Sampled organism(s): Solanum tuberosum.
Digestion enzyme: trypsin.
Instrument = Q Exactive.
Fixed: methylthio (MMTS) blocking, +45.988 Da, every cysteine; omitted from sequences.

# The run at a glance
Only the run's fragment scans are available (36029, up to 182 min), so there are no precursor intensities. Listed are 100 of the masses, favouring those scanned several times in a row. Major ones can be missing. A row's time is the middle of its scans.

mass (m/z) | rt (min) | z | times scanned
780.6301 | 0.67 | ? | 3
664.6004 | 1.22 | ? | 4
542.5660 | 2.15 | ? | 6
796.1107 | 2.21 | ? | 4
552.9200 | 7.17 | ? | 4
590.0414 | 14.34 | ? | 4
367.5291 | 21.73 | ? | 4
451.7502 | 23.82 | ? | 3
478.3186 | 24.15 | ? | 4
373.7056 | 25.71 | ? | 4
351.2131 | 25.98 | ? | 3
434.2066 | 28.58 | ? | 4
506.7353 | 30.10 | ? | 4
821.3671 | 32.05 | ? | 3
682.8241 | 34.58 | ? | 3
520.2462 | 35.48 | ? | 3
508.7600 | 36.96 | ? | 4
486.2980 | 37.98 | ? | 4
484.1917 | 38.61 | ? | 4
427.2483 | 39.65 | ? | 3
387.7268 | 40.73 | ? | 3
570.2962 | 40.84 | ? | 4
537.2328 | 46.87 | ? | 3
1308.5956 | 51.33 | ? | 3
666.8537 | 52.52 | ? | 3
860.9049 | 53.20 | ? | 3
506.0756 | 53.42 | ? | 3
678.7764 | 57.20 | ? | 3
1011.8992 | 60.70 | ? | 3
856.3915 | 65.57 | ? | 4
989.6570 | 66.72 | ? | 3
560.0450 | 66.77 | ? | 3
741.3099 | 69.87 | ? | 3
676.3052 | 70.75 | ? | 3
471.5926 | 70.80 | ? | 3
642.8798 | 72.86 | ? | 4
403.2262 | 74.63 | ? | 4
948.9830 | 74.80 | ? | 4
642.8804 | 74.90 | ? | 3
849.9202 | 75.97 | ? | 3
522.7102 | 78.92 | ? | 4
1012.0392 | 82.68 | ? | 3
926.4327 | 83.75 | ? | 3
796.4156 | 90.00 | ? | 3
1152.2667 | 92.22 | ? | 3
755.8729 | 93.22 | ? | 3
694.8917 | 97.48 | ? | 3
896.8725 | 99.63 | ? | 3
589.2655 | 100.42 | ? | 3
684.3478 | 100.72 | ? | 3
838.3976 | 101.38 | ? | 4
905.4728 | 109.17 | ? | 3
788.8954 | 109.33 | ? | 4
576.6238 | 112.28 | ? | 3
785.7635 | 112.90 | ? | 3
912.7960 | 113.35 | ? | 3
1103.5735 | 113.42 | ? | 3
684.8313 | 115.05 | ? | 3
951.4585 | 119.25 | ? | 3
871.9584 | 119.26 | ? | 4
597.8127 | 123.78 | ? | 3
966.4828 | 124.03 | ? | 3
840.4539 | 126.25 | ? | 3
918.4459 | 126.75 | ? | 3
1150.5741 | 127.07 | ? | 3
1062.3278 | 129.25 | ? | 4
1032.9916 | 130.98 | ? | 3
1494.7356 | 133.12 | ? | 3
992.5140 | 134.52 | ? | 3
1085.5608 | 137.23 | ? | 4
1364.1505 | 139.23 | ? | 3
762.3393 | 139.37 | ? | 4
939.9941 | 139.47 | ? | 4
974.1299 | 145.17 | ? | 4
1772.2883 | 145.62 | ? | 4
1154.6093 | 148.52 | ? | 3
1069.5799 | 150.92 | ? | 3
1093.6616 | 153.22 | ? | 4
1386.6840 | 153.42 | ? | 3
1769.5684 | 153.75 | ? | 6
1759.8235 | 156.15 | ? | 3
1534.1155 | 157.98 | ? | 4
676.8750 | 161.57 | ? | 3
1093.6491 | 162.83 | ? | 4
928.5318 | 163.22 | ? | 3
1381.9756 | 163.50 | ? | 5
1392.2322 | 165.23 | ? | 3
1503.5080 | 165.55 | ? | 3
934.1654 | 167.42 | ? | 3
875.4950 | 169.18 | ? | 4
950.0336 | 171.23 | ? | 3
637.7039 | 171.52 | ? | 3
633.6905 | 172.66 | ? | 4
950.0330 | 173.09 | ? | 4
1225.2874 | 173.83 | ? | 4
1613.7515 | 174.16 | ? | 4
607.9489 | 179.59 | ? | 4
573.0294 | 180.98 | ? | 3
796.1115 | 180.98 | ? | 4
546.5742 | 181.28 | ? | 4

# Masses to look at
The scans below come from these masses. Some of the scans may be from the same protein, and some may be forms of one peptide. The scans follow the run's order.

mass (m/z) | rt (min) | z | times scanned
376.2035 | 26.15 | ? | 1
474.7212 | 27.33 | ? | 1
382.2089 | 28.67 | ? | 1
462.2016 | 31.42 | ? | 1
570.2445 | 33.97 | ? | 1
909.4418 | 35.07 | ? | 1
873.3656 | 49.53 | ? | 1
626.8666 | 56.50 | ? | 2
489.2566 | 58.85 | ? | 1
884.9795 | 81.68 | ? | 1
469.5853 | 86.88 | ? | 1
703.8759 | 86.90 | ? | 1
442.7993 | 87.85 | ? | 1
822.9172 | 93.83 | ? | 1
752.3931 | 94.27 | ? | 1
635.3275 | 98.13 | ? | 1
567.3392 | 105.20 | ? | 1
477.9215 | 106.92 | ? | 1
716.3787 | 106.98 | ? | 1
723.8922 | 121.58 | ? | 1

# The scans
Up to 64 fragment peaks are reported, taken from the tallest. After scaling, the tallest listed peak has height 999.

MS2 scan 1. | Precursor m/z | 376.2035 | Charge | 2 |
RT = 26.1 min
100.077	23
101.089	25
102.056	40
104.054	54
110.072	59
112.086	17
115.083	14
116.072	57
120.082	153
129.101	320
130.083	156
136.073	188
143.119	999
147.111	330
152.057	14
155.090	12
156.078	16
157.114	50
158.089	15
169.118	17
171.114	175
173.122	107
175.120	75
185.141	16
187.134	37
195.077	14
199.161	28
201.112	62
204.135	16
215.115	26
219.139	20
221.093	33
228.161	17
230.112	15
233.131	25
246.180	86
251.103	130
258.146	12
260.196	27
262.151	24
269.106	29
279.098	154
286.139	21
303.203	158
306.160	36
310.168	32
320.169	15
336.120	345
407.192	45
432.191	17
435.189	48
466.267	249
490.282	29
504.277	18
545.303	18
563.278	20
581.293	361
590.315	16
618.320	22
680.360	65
Explained peaks:
147.111  y1+ +K
246.180  y2+ +V
303.203  y3+ +G
466.267  y4+ +Y
581.293  y5+ +D
680.360  y6+ +V
171.114  b2+ +AV
286.139  b3+ +D
129.101  y1-H2O+
563.278  y5-H2O+
143.119  a2+
258.146  a3+
221.093  int. YG
251.103  int. DY-CO
279.098  int. DY
336.120  int. DYG
435.189  int. VDYG
136.073  immonium Y
Sequence: AVDYGVK [0.99]
From: Cytochrome b-c1 complex subunit 9 (P46270)

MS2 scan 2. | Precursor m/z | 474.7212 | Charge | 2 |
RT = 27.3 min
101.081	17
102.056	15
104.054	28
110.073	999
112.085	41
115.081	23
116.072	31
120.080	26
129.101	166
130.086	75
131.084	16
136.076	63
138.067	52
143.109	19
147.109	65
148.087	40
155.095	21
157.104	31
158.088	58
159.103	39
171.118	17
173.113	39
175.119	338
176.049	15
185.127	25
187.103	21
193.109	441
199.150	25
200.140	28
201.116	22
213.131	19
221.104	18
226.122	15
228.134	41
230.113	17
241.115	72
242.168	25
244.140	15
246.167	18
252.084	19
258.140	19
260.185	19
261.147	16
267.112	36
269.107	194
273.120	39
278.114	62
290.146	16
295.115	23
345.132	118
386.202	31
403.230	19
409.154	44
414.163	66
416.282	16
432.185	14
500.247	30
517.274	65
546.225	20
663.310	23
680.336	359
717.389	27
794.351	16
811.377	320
Explained peaks:
175.119  y1+ +R
290.146  y2+ +D
403.230  y3+ +L
517.274  y4+ +N
680.336  y5+ +Y
811.377  y6+ +M
269.107  b2+ +HM
273.120  y2-NH3+
386.202  y3-NH3+
500.247  y4-NH3+
663.310  y5-NH3+
794.351  y6-NH3+
414.163  b3-H2O+
241.115  a2+
200.140  int. NL-CO
228.134  int. NL
278.114  int. YN
409.154  int. MYN
104.054  immonium M
110.073  immonium H
136.076  immonium Y
Sequence: HMYNLDR [0.99]
From: SLL1 protein (LOC102588917, M1CGM2)

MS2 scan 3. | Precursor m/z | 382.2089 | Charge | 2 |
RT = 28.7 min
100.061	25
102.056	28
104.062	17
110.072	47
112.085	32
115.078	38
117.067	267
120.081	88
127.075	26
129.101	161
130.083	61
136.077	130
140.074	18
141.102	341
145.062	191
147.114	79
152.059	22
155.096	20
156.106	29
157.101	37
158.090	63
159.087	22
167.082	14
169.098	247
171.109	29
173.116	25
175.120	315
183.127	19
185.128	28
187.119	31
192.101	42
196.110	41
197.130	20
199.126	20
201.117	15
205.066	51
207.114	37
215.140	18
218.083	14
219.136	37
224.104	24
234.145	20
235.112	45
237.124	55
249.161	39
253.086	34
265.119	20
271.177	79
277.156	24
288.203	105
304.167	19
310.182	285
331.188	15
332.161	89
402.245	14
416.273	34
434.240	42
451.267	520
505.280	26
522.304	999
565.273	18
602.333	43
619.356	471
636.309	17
Explained peaks:
175.120  y1+ +R
288.203  y2+ +L
451.267  y3+ +Y
522.304  y4+ +A
619.356  y5+ +P
310.182  y5++
145.062  b2+ +GS
158.090  y1-NH3+
271.177  y2-NH3+
434.240  y3-NH3+
505.280  y4-NH3+
602.333  y5-NH3+
224.104  b3-H2O+
117.067  a2+
141.102  int. PA-CO
169.098  int. PA
249.161  int. YL-CO
277.156  int. YL
332.161  int. PAY
136.077  immonium Y
Sequence: GSPAYLR [0.99]
From: allene-oxide cyclase (KY290_015160, A0ABQ7VTV9)

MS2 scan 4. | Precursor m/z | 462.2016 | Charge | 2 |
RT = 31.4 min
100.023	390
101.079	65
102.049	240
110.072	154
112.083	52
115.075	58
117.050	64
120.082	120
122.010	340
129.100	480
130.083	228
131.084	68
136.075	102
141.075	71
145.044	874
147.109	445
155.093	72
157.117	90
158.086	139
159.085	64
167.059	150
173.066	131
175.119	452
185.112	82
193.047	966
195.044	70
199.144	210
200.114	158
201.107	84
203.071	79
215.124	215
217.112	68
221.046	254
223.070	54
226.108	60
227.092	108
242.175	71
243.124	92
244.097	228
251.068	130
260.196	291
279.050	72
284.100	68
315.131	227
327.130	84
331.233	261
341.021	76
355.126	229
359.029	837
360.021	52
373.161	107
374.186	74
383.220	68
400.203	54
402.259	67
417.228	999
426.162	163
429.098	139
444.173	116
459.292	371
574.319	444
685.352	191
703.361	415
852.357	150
Explained peaks:
260.196  y2+ +LK
331.233  y3+ +A
459.292  y5+ +GA
574.319  y6+ +D
703.361  y7+ +E
852.357  y8+ +C
685.352  y7-H2O+
193.047  a2+
315.131  int. DGAA
Sequence: ACEDGAALK [0.98]
From: allene-oxide cyclase (KY290_015160, A0ABQ7VTV9)

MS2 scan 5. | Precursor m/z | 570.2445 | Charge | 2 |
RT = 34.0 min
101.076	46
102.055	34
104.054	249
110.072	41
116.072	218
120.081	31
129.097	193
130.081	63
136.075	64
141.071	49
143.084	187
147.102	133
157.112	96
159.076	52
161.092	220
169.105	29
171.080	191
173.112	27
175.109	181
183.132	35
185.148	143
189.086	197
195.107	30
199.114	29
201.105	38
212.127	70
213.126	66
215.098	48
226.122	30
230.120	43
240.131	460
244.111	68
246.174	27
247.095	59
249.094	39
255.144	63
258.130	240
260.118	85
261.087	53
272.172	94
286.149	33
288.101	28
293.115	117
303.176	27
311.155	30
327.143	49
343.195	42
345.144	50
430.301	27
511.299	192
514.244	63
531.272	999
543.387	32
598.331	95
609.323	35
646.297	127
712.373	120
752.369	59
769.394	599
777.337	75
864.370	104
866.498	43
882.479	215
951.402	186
Explained peaks:
303.176  y2+ +QR
531.272  y4+ +PM
646.297  y5+ +D
777.337  y6+ +M
864.370  y7+ +S
951.402  y8+ +S
189.086  b2+ +ST
286.149  y2-NH3+
514.244  y4-NH3+
345.144  b4-H2O+
161.092  a2+
104.054  immonium M
Sequence: STSSMDPMQR [0.99]
From: Ubiquitin carboxyl-terminal hydrolase (KY290_030479, A0ABQ7UNN7)

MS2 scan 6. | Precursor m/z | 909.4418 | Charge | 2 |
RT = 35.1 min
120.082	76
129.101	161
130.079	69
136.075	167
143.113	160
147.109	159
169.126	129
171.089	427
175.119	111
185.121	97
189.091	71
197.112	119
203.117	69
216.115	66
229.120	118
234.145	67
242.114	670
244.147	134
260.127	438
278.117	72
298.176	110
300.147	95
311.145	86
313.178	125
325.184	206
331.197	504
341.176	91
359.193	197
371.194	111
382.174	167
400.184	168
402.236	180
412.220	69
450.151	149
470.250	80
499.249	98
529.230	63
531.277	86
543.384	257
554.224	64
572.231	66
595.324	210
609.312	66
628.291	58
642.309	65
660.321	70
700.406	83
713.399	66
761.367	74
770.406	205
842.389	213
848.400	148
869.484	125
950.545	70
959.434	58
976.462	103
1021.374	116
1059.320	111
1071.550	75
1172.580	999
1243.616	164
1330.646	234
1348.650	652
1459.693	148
Explained peaks:
234.145  y2+ +SK
331.197  y3+ +P
402.236  y4+ +A
531.277  y5+ +E
660.321  y6+ +E
761.367  y7+ +T
848.400  y8+ +S
976.462  y9+ +Q
1172.580  y11+ +PV
1243.616  y12+ +A
1330.646  y13+ +S
1459.693  y14+ +E
260.127  b3+ +STA
359.193  b4+ +V
129.101  y1-H2O+
642.309  y6-H2O+
959.434  y9-NH3+
242.114  b3-H2O+
628.291  b7-H2O+
229.120  int. VE
325.184  int. PVQ
412.220  int. PVQS
Sequence: STAVESAPVQSTEEAPSK [0.99]
From: Phosphoprotein phosphatase (LOC102581182, M1CFR9)

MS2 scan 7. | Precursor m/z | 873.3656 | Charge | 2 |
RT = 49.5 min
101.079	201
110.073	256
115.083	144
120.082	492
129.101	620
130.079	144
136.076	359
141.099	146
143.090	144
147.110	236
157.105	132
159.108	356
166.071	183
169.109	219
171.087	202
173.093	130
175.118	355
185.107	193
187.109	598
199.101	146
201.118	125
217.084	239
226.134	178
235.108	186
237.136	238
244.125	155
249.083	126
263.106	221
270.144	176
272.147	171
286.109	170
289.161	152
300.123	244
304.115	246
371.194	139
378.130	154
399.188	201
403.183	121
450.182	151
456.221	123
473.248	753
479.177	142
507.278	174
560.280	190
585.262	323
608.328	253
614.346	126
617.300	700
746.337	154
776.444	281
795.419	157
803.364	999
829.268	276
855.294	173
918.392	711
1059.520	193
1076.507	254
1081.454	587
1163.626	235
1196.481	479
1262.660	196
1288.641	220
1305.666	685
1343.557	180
Explained peaks:
175.118  y1+ +R
289.161  y3+ +GG
473.248  y5+ +PS
560.280  y6+ +S
617.300  y7+ +G
746.337  y8+ +E
803.364  y9+ +G
918.392  y10+ +D
1081.454  y11+ +Y
1196.481  y12+ +D
1343.557  y13+ +F
187.109  b2+ +VS
403.183  b4+ +TD
456.221  y5-NH3+
270.144  b3-H2O+
217.084  int. TD
304.115  int. STD
378.130  int. DFD
479.177  int. TDFD
120.082  immonium F
136.076  immonium Y
Sequence: VSTDFDYDGEGSPSGGR [0.99]
From: DNA/RNA-binding protein Alba-like domain-containing protein (KY290_022849, A0ABQ7V5L0)

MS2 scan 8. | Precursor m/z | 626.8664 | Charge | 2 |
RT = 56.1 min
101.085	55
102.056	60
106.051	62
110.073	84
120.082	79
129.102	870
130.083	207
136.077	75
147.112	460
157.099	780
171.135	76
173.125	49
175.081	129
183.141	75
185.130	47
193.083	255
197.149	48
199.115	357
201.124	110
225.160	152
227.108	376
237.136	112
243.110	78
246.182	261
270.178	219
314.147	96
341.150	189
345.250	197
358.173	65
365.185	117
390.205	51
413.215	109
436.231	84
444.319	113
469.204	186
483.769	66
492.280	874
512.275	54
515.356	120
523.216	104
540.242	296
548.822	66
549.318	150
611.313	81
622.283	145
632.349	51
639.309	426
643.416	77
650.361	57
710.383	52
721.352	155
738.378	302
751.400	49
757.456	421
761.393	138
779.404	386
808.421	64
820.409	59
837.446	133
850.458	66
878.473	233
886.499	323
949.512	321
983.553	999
Explained peaks:
147.112  y1+ +K
246.182  y2+ +V
345.250  y3+ +V
444.319  y4+ +V
515.356  y5+ +A
643.416  y6+ +Q
757.456  y7+ +N
886.499  y8+ +E
983.553  y9+ +P
492.280  y9++
548.822  y10++ +L
157.099  b2+ +GV
270.178  b3+ +L
738.378  b7+
483.769  y9-NH3++
721.352  b7-NH3+
129.102  a2+
710.383  a7+
243.110  int. NQ
314.147  int. NQA
413.215  int. NQAV
469.204  int. PENQ
540.242  int. PENQA
639.309  int. PENQAV
102.056  immonium E
Sequence: GVLPENQAVVVK [0.99]
From: Large ribosomal subunit protein uL15/eL18 domain-containing protein (KY290_018572, A0ABQ7VEQ7)

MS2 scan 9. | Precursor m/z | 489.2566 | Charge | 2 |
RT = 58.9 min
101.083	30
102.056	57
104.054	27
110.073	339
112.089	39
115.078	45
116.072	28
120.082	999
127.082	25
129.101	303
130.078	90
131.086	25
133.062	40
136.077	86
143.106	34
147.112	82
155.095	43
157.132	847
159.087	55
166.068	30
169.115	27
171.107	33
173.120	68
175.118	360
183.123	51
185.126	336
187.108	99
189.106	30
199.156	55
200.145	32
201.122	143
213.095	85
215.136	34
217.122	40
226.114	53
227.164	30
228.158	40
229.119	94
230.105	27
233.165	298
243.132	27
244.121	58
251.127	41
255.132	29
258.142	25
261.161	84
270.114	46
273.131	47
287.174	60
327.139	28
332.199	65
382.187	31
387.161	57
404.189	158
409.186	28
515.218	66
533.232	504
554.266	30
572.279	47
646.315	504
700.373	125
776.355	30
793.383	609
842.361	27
Explained peaks:
175.118  y1+ +R
404.189  y3+ +ND
533.232  y4+ +E
646.315  y5+ +L
793.383  y6+ +F
185.126  b2+ +AL
332.199  b3+ +F
387.161  y3-NH3+
515.218  y4-H2O+
776.355  y6-NH3+
157.132  a2+
233.165  int. LF-CO
243.132  int. LE
261.161  int. LF
102.056  immonium E
120.082  immonium F
Sequence: ALFLENDR [0.99]
From: Ubiquitin carboxyl-terminal hydrolase (KY290_030479, A0ABQ7UNN7)

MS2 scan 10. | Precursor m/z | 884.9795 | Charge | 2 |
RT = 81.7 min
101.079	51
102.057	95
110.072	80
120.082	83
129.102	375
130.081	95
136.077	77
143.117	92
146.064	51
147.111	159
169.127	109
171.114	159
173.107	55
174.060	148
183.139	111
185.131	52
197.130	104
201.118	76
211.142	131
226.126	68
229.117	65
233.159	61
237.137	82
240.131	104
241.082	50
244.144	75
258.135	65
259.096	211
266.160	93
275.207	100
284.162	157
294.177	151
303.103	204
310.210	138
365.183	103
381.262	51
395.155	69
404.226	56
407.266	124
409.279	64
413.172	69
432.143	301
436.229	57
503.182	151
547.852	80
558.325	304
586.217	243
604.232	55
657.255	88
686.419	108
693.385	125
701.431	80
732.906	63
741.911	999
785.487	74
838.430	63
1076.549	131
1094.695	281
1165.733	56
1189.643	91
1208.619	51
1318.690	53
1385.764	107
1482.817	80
Explained peaks:
147.111  y1+ +K
558.325  y5+
686.419  y6+ +K
785.487  y7+ +V
1094.695  y10+ +PLV
547.852  y10++
1165.733  y11+ +A
174.060  b1+ +(+42.01)-M
303.103  b2+ +E
432.143  b3+ +E
503.182  b4+ +A
604.232  b5+ +T
129.102  y1-H2O+
586.217  b5-H2O+
657.255  b6-H2O+
146.064  a1+
409.279  int. PLVV
102.057  immonium E
Sequence: (+42.01)-MEEATAPLVVKPSNIK [0.99]
From: Leucoanthocyanidin dioxygenase (LOC102596780, M1D721)

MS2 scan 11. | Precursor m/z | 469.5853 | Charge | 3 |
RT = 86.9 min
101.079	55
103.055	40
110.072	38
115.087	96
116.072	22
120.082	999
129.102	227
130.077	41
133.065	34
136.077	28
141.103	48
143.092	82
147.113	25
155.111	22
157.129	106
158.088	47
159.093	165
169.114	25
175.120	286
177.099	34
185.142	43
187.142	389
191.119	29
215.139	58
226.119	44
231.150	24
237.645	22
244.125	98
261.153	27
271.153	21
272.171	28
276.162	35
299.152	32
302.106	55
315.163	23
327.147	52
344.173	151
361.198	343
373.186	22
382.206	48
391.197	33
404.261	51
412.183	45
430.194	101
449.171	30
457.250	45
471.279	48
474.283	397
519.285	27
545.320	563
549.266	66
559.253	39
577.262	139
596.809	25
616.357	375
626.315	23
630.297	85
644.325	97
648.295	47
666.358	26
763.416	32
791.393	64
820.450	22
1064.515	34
Explained peaks:
175.120  y1+ +R
361.198  y2+ +W
474.283  y3+ +L
237.645  y3++
545.320  y4+ +A
616.357  y5+ +A
820.450  y7+ +GF
1064.515  y9+ +DE
596.809  y10++ +K
215.139  b2+ +TI
644.325  b6+
791.393  b7+ +F
344.173  y2-NH3+
626.315  b6-H2O+
187.142  a2+
430.194  int. KDEG
120.082  immonium F
159.093  immonium W
Sequence: TIKDEGFAALWR [0.99]
From: ADP,ATP carrier protein, mitochondrial (ANT1, P27081)

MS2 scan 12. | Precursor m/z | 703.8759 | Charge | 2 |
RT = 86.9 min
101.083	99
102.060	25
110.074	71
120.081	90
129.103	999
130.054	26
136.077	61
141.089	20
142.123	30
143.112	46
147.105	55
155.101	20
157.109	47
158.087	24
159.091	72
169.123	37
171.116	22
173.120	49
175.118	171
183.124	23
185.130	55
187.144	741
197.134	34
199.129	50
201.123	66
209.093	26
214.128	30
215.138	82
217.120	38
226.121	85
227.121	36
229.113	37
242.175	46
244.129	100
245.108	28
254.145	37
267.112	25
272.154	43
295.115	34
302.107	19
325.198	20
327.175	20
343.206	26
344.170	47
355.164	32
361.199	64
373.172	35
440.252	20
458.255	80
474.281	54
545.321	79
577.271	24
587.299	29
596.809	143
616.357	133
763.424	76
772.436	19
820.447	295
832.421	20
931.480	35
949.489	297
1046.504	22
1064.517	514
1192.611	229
The same neutral mass as scan 11, in a different charge state and at about the same time. The peaks in common include scan 11's y1+, y2+, y3+, y4+, y5+, y7+, y9+ and y10++.
Explained peaks:
175.118  y1+ +R
361.199  y2+ +W
474.281  y3+ +L
545.321  y4+ +A
616.357  y5+ +A
763.424  y6+ +F
820.447  y7+ +G
949.489  y8+ +E
1064.517  y9+ +D
1192.611  y10+ +K
596.809  y10++
215.138  b2+ +TI
458.255  b4+ +KD
587.299  b5+ +E
157.109  y1-H2O+
344.170  y2-NH3+
931.480  y8-H2O+
1046.504  y9-H2O+
440.252  b4-H2O+
187.144  a2+
185.130  int. AL
244.129  int. KD
355.164  int. KDE-H2O
373.172  int. KDE
120.081  immonium F
159.091  immonium W
Sequence: TIKDEGFAALWR [0.99]
From: ADP,ATP carrier protein, mitochondrial (ANT1, P27081)

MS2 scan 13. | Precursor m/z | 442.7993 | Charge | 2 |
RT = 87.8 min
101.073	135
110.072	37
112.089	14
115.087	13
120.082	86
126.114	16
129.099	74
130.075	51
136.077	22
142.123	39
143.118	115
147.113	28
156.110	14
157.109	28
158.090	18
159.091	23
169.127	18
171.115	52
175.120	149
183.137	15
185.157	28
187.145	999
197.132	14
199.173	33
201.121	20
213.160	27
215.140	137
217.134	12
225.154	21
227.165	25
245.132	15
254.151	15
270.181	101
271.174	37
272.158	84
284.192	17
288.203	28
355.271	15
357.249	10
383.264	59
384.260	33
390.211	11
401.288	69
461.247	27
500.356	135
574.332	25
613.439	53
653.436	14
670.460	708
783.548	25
Explained peaks:
175.120  y1+ +R
288.203  y2+ +I
401.288  y3+ +L
500.356  y4+ +V
613.439  y5+ +L
670.460  y6+ +G
783.548  y7+ +L
215.140  b2+ +TL
272.158  b3+ +G
157.109  y1-H2O+
158.090  y1-NH3+
271.174  y2-NH3+
384.260  y3-NH3+
653.436  y6-NH3+
197.132  b2-H2O+
254.151  b3-H2O+
187.145  a2+
143.118  int. LG-CO
171.115  int. LG
213.160  int. LV
270.181  int. GLV
383.264  int. LGLV
Sequence: TLGLVLIR [0.99]
From: Small nuclear ribonucleoprotein-associated protein (LOC102591714, M0ZGT5)

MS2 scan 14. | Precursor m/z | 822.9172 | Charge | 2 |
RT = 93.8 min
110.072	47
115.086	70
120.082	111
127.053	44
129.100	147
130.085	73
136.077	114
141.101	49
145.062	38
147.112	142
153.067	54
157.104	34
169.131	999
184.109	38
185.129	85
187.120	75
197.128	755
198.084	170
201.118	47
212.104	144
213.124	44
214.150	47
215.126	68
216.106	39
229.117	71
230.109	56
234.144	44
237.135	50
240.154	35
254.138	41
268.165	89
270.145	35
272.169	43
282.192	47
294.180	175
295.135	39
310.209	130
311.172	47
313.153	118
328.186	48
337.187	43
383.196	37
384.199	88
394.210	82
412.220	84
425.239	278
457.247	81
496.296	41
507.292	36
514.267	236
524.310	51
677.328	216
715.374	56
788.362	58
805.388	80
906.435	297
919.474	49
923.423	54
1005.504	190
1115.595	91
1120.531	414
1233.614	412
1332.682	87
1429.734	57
Explained peaks:
147.112  y1+ +K
294.180  y2+ +F
457.247  y3+ +Y
514.267  y4+ +G
677.328  y5+ +Y
805.388  y6+ +Q
906.435  y7+ +T
1005.504  y8+ +V
1120.531  y9+ +D
1233.614  y10+ +I
1332.682  y11+ +V
1429.734  y12+ +P
715.374  y12++
145.062  b2+ +GS
313.153  b4+ +AP
412.220  b5+ +V
130.085  y1-NH3+
788.362  y6-NH3+
127.053  b2-H2O+
198.084  b3-H2O+
295.135  b4-H2O+
394.210  b5-H2O+
507.292  b6-H2O+
197.128  int. PV
229.117  int. ID
268.165  int. APV
328.186  int. VID
425.239  int. PVID
524.310  int. PVIDV
120.082  immonium F
136.077  immonium Y
Sequence: GSAPVIDVTQYGYFK [0.99]
From: Large ribosomal subunit protein uL15/eL18 domain-containing protein (KY290_018572, A0ABQ7VEQ7)

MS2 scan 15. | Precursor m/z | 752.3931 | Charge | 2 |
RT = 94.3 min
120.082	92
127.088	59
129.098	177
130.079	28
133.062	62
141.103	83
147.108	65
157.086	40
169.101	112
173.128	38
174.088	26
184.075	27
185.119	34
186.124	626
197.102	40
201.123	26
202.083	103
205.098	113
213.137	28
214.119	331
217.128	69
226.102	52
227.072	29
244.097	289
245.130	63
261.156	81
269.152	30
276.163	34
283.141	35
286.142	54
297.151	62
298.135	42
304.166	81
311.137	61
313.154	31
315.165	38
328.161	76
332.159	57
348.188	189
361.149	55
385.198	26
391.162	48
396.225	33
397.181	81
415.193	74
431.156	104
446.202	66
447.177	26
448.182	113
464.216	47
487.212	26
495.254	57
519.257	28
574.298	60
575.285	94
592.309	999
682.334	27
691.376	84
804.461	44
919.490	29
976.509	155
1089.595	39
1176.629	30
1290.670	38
Explained peaks:
261.156  y2+ +NK
348.188  y3+ +S
495.254  y4+ +F
592.309  y5+ +P
691.376  y6+ +V
804.461  y7+ +L
919.490  y8+ +D
976.509  y9+ +G
1089.595  y10+ +L
1176.629  y11+ +S
1290.670  y12+ +N
214.119  b2+ +NV
328.161  b3+ +N
415.193  b4+ +S
574.298  y5-H2O+
575.285  y5-NH3+
311.137  b3-NH3+
397.181  b4-H2O+
186.124  a2+
173.128  int. SL-CO
174.088  int. NS-CO
201.123  int. SL
202.083  int. NS
245.130  int. PF
286.142  int. LGD
315.165  int. NSL
332.159  int. PFS
446.202  int. PFSN
120.082  immonium F
Sequence: NVNSLGDLVPFSNK [0.99]
From: allene-oxide cyclase (KY290_015160, A0ABQ7VTV9)

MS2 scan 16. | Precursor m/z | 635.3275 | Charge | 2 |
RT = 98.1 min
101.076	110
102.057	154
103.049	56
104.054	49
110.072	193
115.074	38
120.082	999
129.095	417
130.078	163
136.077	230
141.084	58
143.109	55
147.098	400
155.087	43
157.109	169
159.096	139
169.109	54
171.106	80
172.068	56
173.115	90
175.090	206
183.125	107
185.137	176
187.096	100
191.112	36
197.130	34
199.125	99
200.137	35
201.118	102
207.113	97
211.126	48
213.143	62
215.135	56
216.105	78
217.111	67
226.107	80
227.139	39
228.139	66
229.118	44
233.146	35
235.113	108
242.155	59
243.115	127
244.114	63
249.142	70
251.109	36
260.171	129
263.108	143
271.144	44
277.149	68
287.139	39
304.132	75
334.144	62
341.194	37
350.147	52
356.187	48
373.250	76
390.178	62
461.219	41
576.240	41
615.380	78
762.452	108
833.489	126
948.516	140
Explained peaks:
615.380  y5+
762.452  y6+ +F
833.489  y7+ +A
948.516  y8+ +D
304.132  b3-H2O+
390.178  int. FNQ
120.082  immonium F
Sequence: SSFDAFNQILK [0.80]
From: ADP,ATP carrier protein, mitochondrial (ANT1, P27081), if the peptide is right

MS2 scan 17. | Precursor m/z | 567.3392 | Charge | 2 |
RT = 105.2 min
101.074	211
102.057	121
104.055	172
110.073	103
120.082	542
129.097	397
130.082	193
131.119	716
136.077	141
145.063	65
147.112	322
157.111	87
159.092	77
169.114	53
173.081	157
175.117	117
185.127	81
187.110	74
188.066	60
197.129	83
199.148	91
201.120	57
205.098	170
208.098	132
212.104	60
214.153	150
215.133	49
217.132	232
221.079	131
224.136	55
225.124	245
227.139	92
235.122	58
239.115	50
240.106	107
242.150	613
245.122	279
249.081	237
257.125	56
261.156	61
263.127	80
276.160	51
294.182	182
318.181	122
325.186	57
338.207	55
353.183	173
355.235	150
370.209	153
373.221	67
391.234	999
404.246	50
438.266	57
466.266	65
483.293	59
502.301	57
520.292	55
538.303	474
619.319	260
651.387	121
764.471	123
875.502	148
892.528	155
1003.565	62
Explained peaks:
147.112  y1+ +K
294.182  y2+ +F
391.234  y3+ +P
538.303  y4+ +F
651.387  y5+ +I
764.471  y6+ +L
892.528  y7+ +Q
242.150  b2+ +LQ
370.209  b3+ +Q
483.293  b4+ +L
373.221  y3-H2O+
520.292  y4-H2O+
875.502  y7-NH3+
1003.565  y8-NH3+
224.136  b2-H2O+
225.124  b2-NH3+
353.183  b3-NH3+
466.266  b4-NH3+
214.153  a2+
257.125  int. QQ
355.235  int. QLI
502.301  int. QLIF
120.082  immonium F
Sequence: LQQLIFPFK [0.99]
From: allene-oxide cyclase (KY290_015160, A0ABQ7VTV9)

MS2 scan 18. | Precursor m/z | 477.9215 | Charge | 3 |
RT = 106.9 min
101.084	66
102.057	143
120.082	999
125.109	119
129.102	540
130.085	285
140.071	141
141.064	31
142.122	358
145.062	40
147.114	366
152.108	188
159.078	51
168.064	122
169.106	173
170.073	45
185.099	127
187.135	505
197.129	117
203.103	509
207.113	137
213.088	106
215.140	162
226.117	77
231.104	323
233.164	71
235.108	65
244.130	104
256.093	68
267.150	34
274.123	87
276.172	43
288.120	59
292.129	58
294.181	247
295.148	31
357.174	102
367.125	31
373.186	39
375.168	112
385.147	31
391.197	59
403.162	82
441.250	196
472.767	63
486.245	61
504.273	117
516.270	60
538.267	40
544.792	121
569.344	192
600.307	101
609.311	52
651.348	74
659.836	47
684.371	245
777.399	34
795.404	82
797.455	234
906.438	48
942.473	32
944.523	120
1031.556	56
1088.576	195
Explained peaks:
147.114  y1+ +K
294.181  y2+ +F
441.250  y3+ +F
569.344  y4+ +K
684.371  y5+ +D
797.455  y6+ +L
944.523  y7+ +F
472.767  y7++
1031.556  y8+ +S
1088.576  y9+ +G
544.792  y9++
609.311  y10++ +E
659.836  y11++ +T
215.140  b2+ +LT
129.102  y1-H2O+
130.085  y1-NH3+
276.172  y2-H2O+
600.307  y10-H2O++
197.129  b2-H2O+
145.062  int. GS
207.113  int. SF-CO
235.108  int. SF
244.130  int. DK
288.120  int. TEG
292.129  int. GSF
391.197  int. DKF
538.267  int. DKFF
120.082  immonium F
Sequence: LTEGSFLDKFFK [0.99]
From: Ubiquitin carboxyl-terminal hydrolase (KY290_030479, A0ABQ7UNN7)

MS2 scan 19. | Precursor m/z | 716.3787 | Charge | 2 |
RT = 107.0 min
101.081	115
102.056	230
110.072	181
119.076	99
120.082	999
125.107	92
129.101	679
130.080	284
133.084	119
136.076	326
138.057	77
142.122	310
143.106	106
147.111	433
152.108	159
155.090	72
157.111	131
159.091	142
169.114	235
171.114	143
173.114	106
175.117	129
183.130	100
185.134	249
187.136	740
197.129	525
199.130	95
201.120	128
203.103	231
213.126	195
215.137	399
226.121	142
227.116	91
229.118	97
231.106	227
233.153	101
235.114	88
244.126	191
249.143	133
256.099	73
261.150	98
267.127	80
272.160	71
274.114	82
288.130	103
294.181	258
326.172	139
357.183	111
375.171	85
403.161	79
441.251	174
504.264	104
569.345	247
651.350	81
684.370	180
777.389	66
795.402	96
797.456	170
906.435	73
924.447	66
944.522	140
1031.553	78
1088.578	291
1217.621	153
Same neutral mass as scan 18, at another charge and at about the same time. Shared peaks include that scan's y2+, y3+, y4+, y5+, y6+, y7+, y8+ and y9+.
Explained peaks:
147.111  y1+ +K
294.181  y2+ +F
441.251  y3+ +F
569.345  y4+ +K
684.370  y5+ +D
797.456  y6+ +L
944.522  y7+ +F
1031.553  y8+ +S
1088.578  y9+ +G
1217.621  y10+ +E
215.137  b2+ +LT
129.101  y1-H2O+
197.129  b2-H2O+
326.172  b3-H2O+
102.056  immonium E
120.082  immonium F
Sequence: LTEGSFLDKFFK [0.99]
From: Ubiquitin carboxyl-terminal hydrolase (KY290_030479, A0ABQ7UNN7)

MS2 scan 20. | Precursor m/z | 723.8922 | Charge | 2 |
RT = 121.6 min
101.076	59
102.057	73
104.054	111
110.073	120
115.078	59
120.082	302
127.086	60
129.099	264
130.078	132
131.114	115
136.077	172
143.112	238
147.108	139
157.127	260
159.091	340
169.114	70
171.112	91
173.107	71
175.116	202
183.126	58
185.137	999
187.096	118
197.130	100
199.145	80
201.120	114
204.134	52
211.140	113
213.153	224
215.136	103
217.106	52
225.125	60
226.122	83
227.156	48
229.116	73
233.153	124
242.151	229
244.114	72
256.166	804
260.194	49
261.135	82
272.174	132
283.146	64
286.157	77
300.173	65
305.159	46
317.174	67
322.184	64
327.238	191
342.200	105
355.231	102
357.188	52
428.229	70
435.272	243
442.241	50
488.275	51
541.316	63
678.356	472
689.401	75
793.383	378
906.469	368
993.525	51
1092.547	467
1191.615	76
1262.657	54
Explained peaks:
175.116  y1+ +R
322.184  y2+ +F
435.272  y3+ +I
678.356  y6+ +GAD
793.383  y7+ +D
906.469  y8+ +L
1092.547  y9+ +W
1191.615  y10+ +V
1262.657  y11+ +A
256.166  b3+ +IAA
355.231  b4+ +V
541.316  b5+ +W
305.159  y2-NH3+
327.238  a4+
171.112  int. AV
229.116  int. LD
242.151  int. AAV
272.174  int. WL-CO
286.157  int. VW
300.173  int. WL
428.229  int. AAVW
120.082  immonium F
159.091  immonium W
Sequence: IAAVWLDGADIFR [0.99]
From: Peptide-N4-(N-acetyl-beta-glucosaminyl)asparagine amidase A (LOC107061668, M1CY27)

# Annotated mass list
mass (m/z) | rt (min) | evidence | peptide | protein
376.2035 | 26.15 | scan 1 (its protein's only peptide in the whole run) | AVDYGVK | Cytochrome b-c1 complex subunit 9 (P46270) (rests on one peptide)
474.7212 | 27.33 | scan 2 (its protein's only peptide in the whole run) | HMYNLDR | SLL1 protein (M1CGM2) (rests on one peptide)
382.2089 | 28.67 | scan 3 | GSPAYLR | allene-oxide cyclase (A0ABQ7VTV9)
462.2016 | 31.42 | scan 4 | ACEDGAALK | allene-oxide cyclase (A0ABQ7VTV9)
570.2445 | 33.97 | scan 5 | STSSMDPMQR | Ubiquitin carboxyl-terminal hydrolase (A0ABQ7UNN7)
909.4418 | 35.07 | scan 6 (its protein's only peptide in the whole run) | STAVESAPVQSTEEAPSK | Phosphoprotein phosphatase (M1CFR9) (rests on one peptide)
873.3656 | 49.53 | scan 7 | VSTDFDYDGEGSPSGGR | DNA/RNA-binding protein Alba-like domain-containing protein (A0ABQ7V5L0)
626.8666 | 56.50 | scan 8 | GVLPENQAVVVK | Large ribosomal subunit protein uL15/eL18 domain-containing protein (A0ABQ7VEQ7)
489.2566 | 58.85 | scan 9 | ALFLENDR | Ubiquitin carboxyl-terminal hydrolase (A0ABQ7UNN7)
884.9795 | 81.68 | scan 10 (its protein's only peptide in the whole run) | (+42.01)-MEEATAPLVVKPSNIK | Leucoanthocyanidin dioxygenase (M1D721) (rests on one peptide)
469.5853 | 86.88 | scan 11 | TIKDEGFAALWR | ANT1
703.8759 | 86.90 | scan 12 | TIKDEGFAALWR | ANT1
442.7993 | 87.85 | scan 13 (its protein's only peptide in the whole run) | TLGLVLIR | Small nuclear ribonucleoprotein-associated protein (M0ZGT5) (rests on one peptide)
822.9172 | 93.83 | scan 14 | GSAPVIDVTQYGYFK | Large ribosomal subunit protein uL15/eL18 domain-containing protein (A0ABQ7VEQ7)
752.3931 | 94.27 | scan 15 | NVNSLGDLVPFSNK | allene-oxide cyclase (A0ABQ7VTV9)
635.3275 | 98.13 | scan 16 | SSFDAFNQILK (uncertain) | ANT1, if the peptide is right
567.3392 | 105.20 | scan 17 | LQQLIFPFK | allene-oxide cyclase (A0ABQ7VTV9)
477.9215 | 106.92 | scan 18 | LTEGSFLDKFFK | Ubiquitin carboxyl-terminal hydrolase (A0ABQ7UNN7)
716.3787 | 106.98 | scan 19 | LTEGSFLDKFFK | Ubiquitin carboxyl-terminal hydrolase (A0ABQ7UNN7)
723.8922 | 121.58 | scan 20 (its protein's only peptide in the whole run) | IAAVWLDGADIFR | Peptide-N4-(N-acetyl-beta-glucosaminyl)asparagine amidase A (M1CY27) (rests on one peptide)

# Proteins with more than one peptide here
- Scans 3, 4, 15 and 17: 4 peptides of allene-oxide cyclase (KY290_015160, A0ABQ7VTV9). These scans cover residues 91-97, 102-115, 192-200 and 236-244 of its 248 residues.
- Scans 5, 9, 18 and 19: 3 peptides of Ubiquitin carboxyl-terminal hydrolase (KY290_030479, A0ABQ7UNN7). These scans cover residues 117-146 of its 234 residues.
- Scans 8 and 14: 2 peptides of Large ribosomal subunit protein uL15/eL18 domain-containing protein (KY290_018572, A0ABQ7VEQ7). These scans cover residues 95-109 and 114-125 of its 148 residues.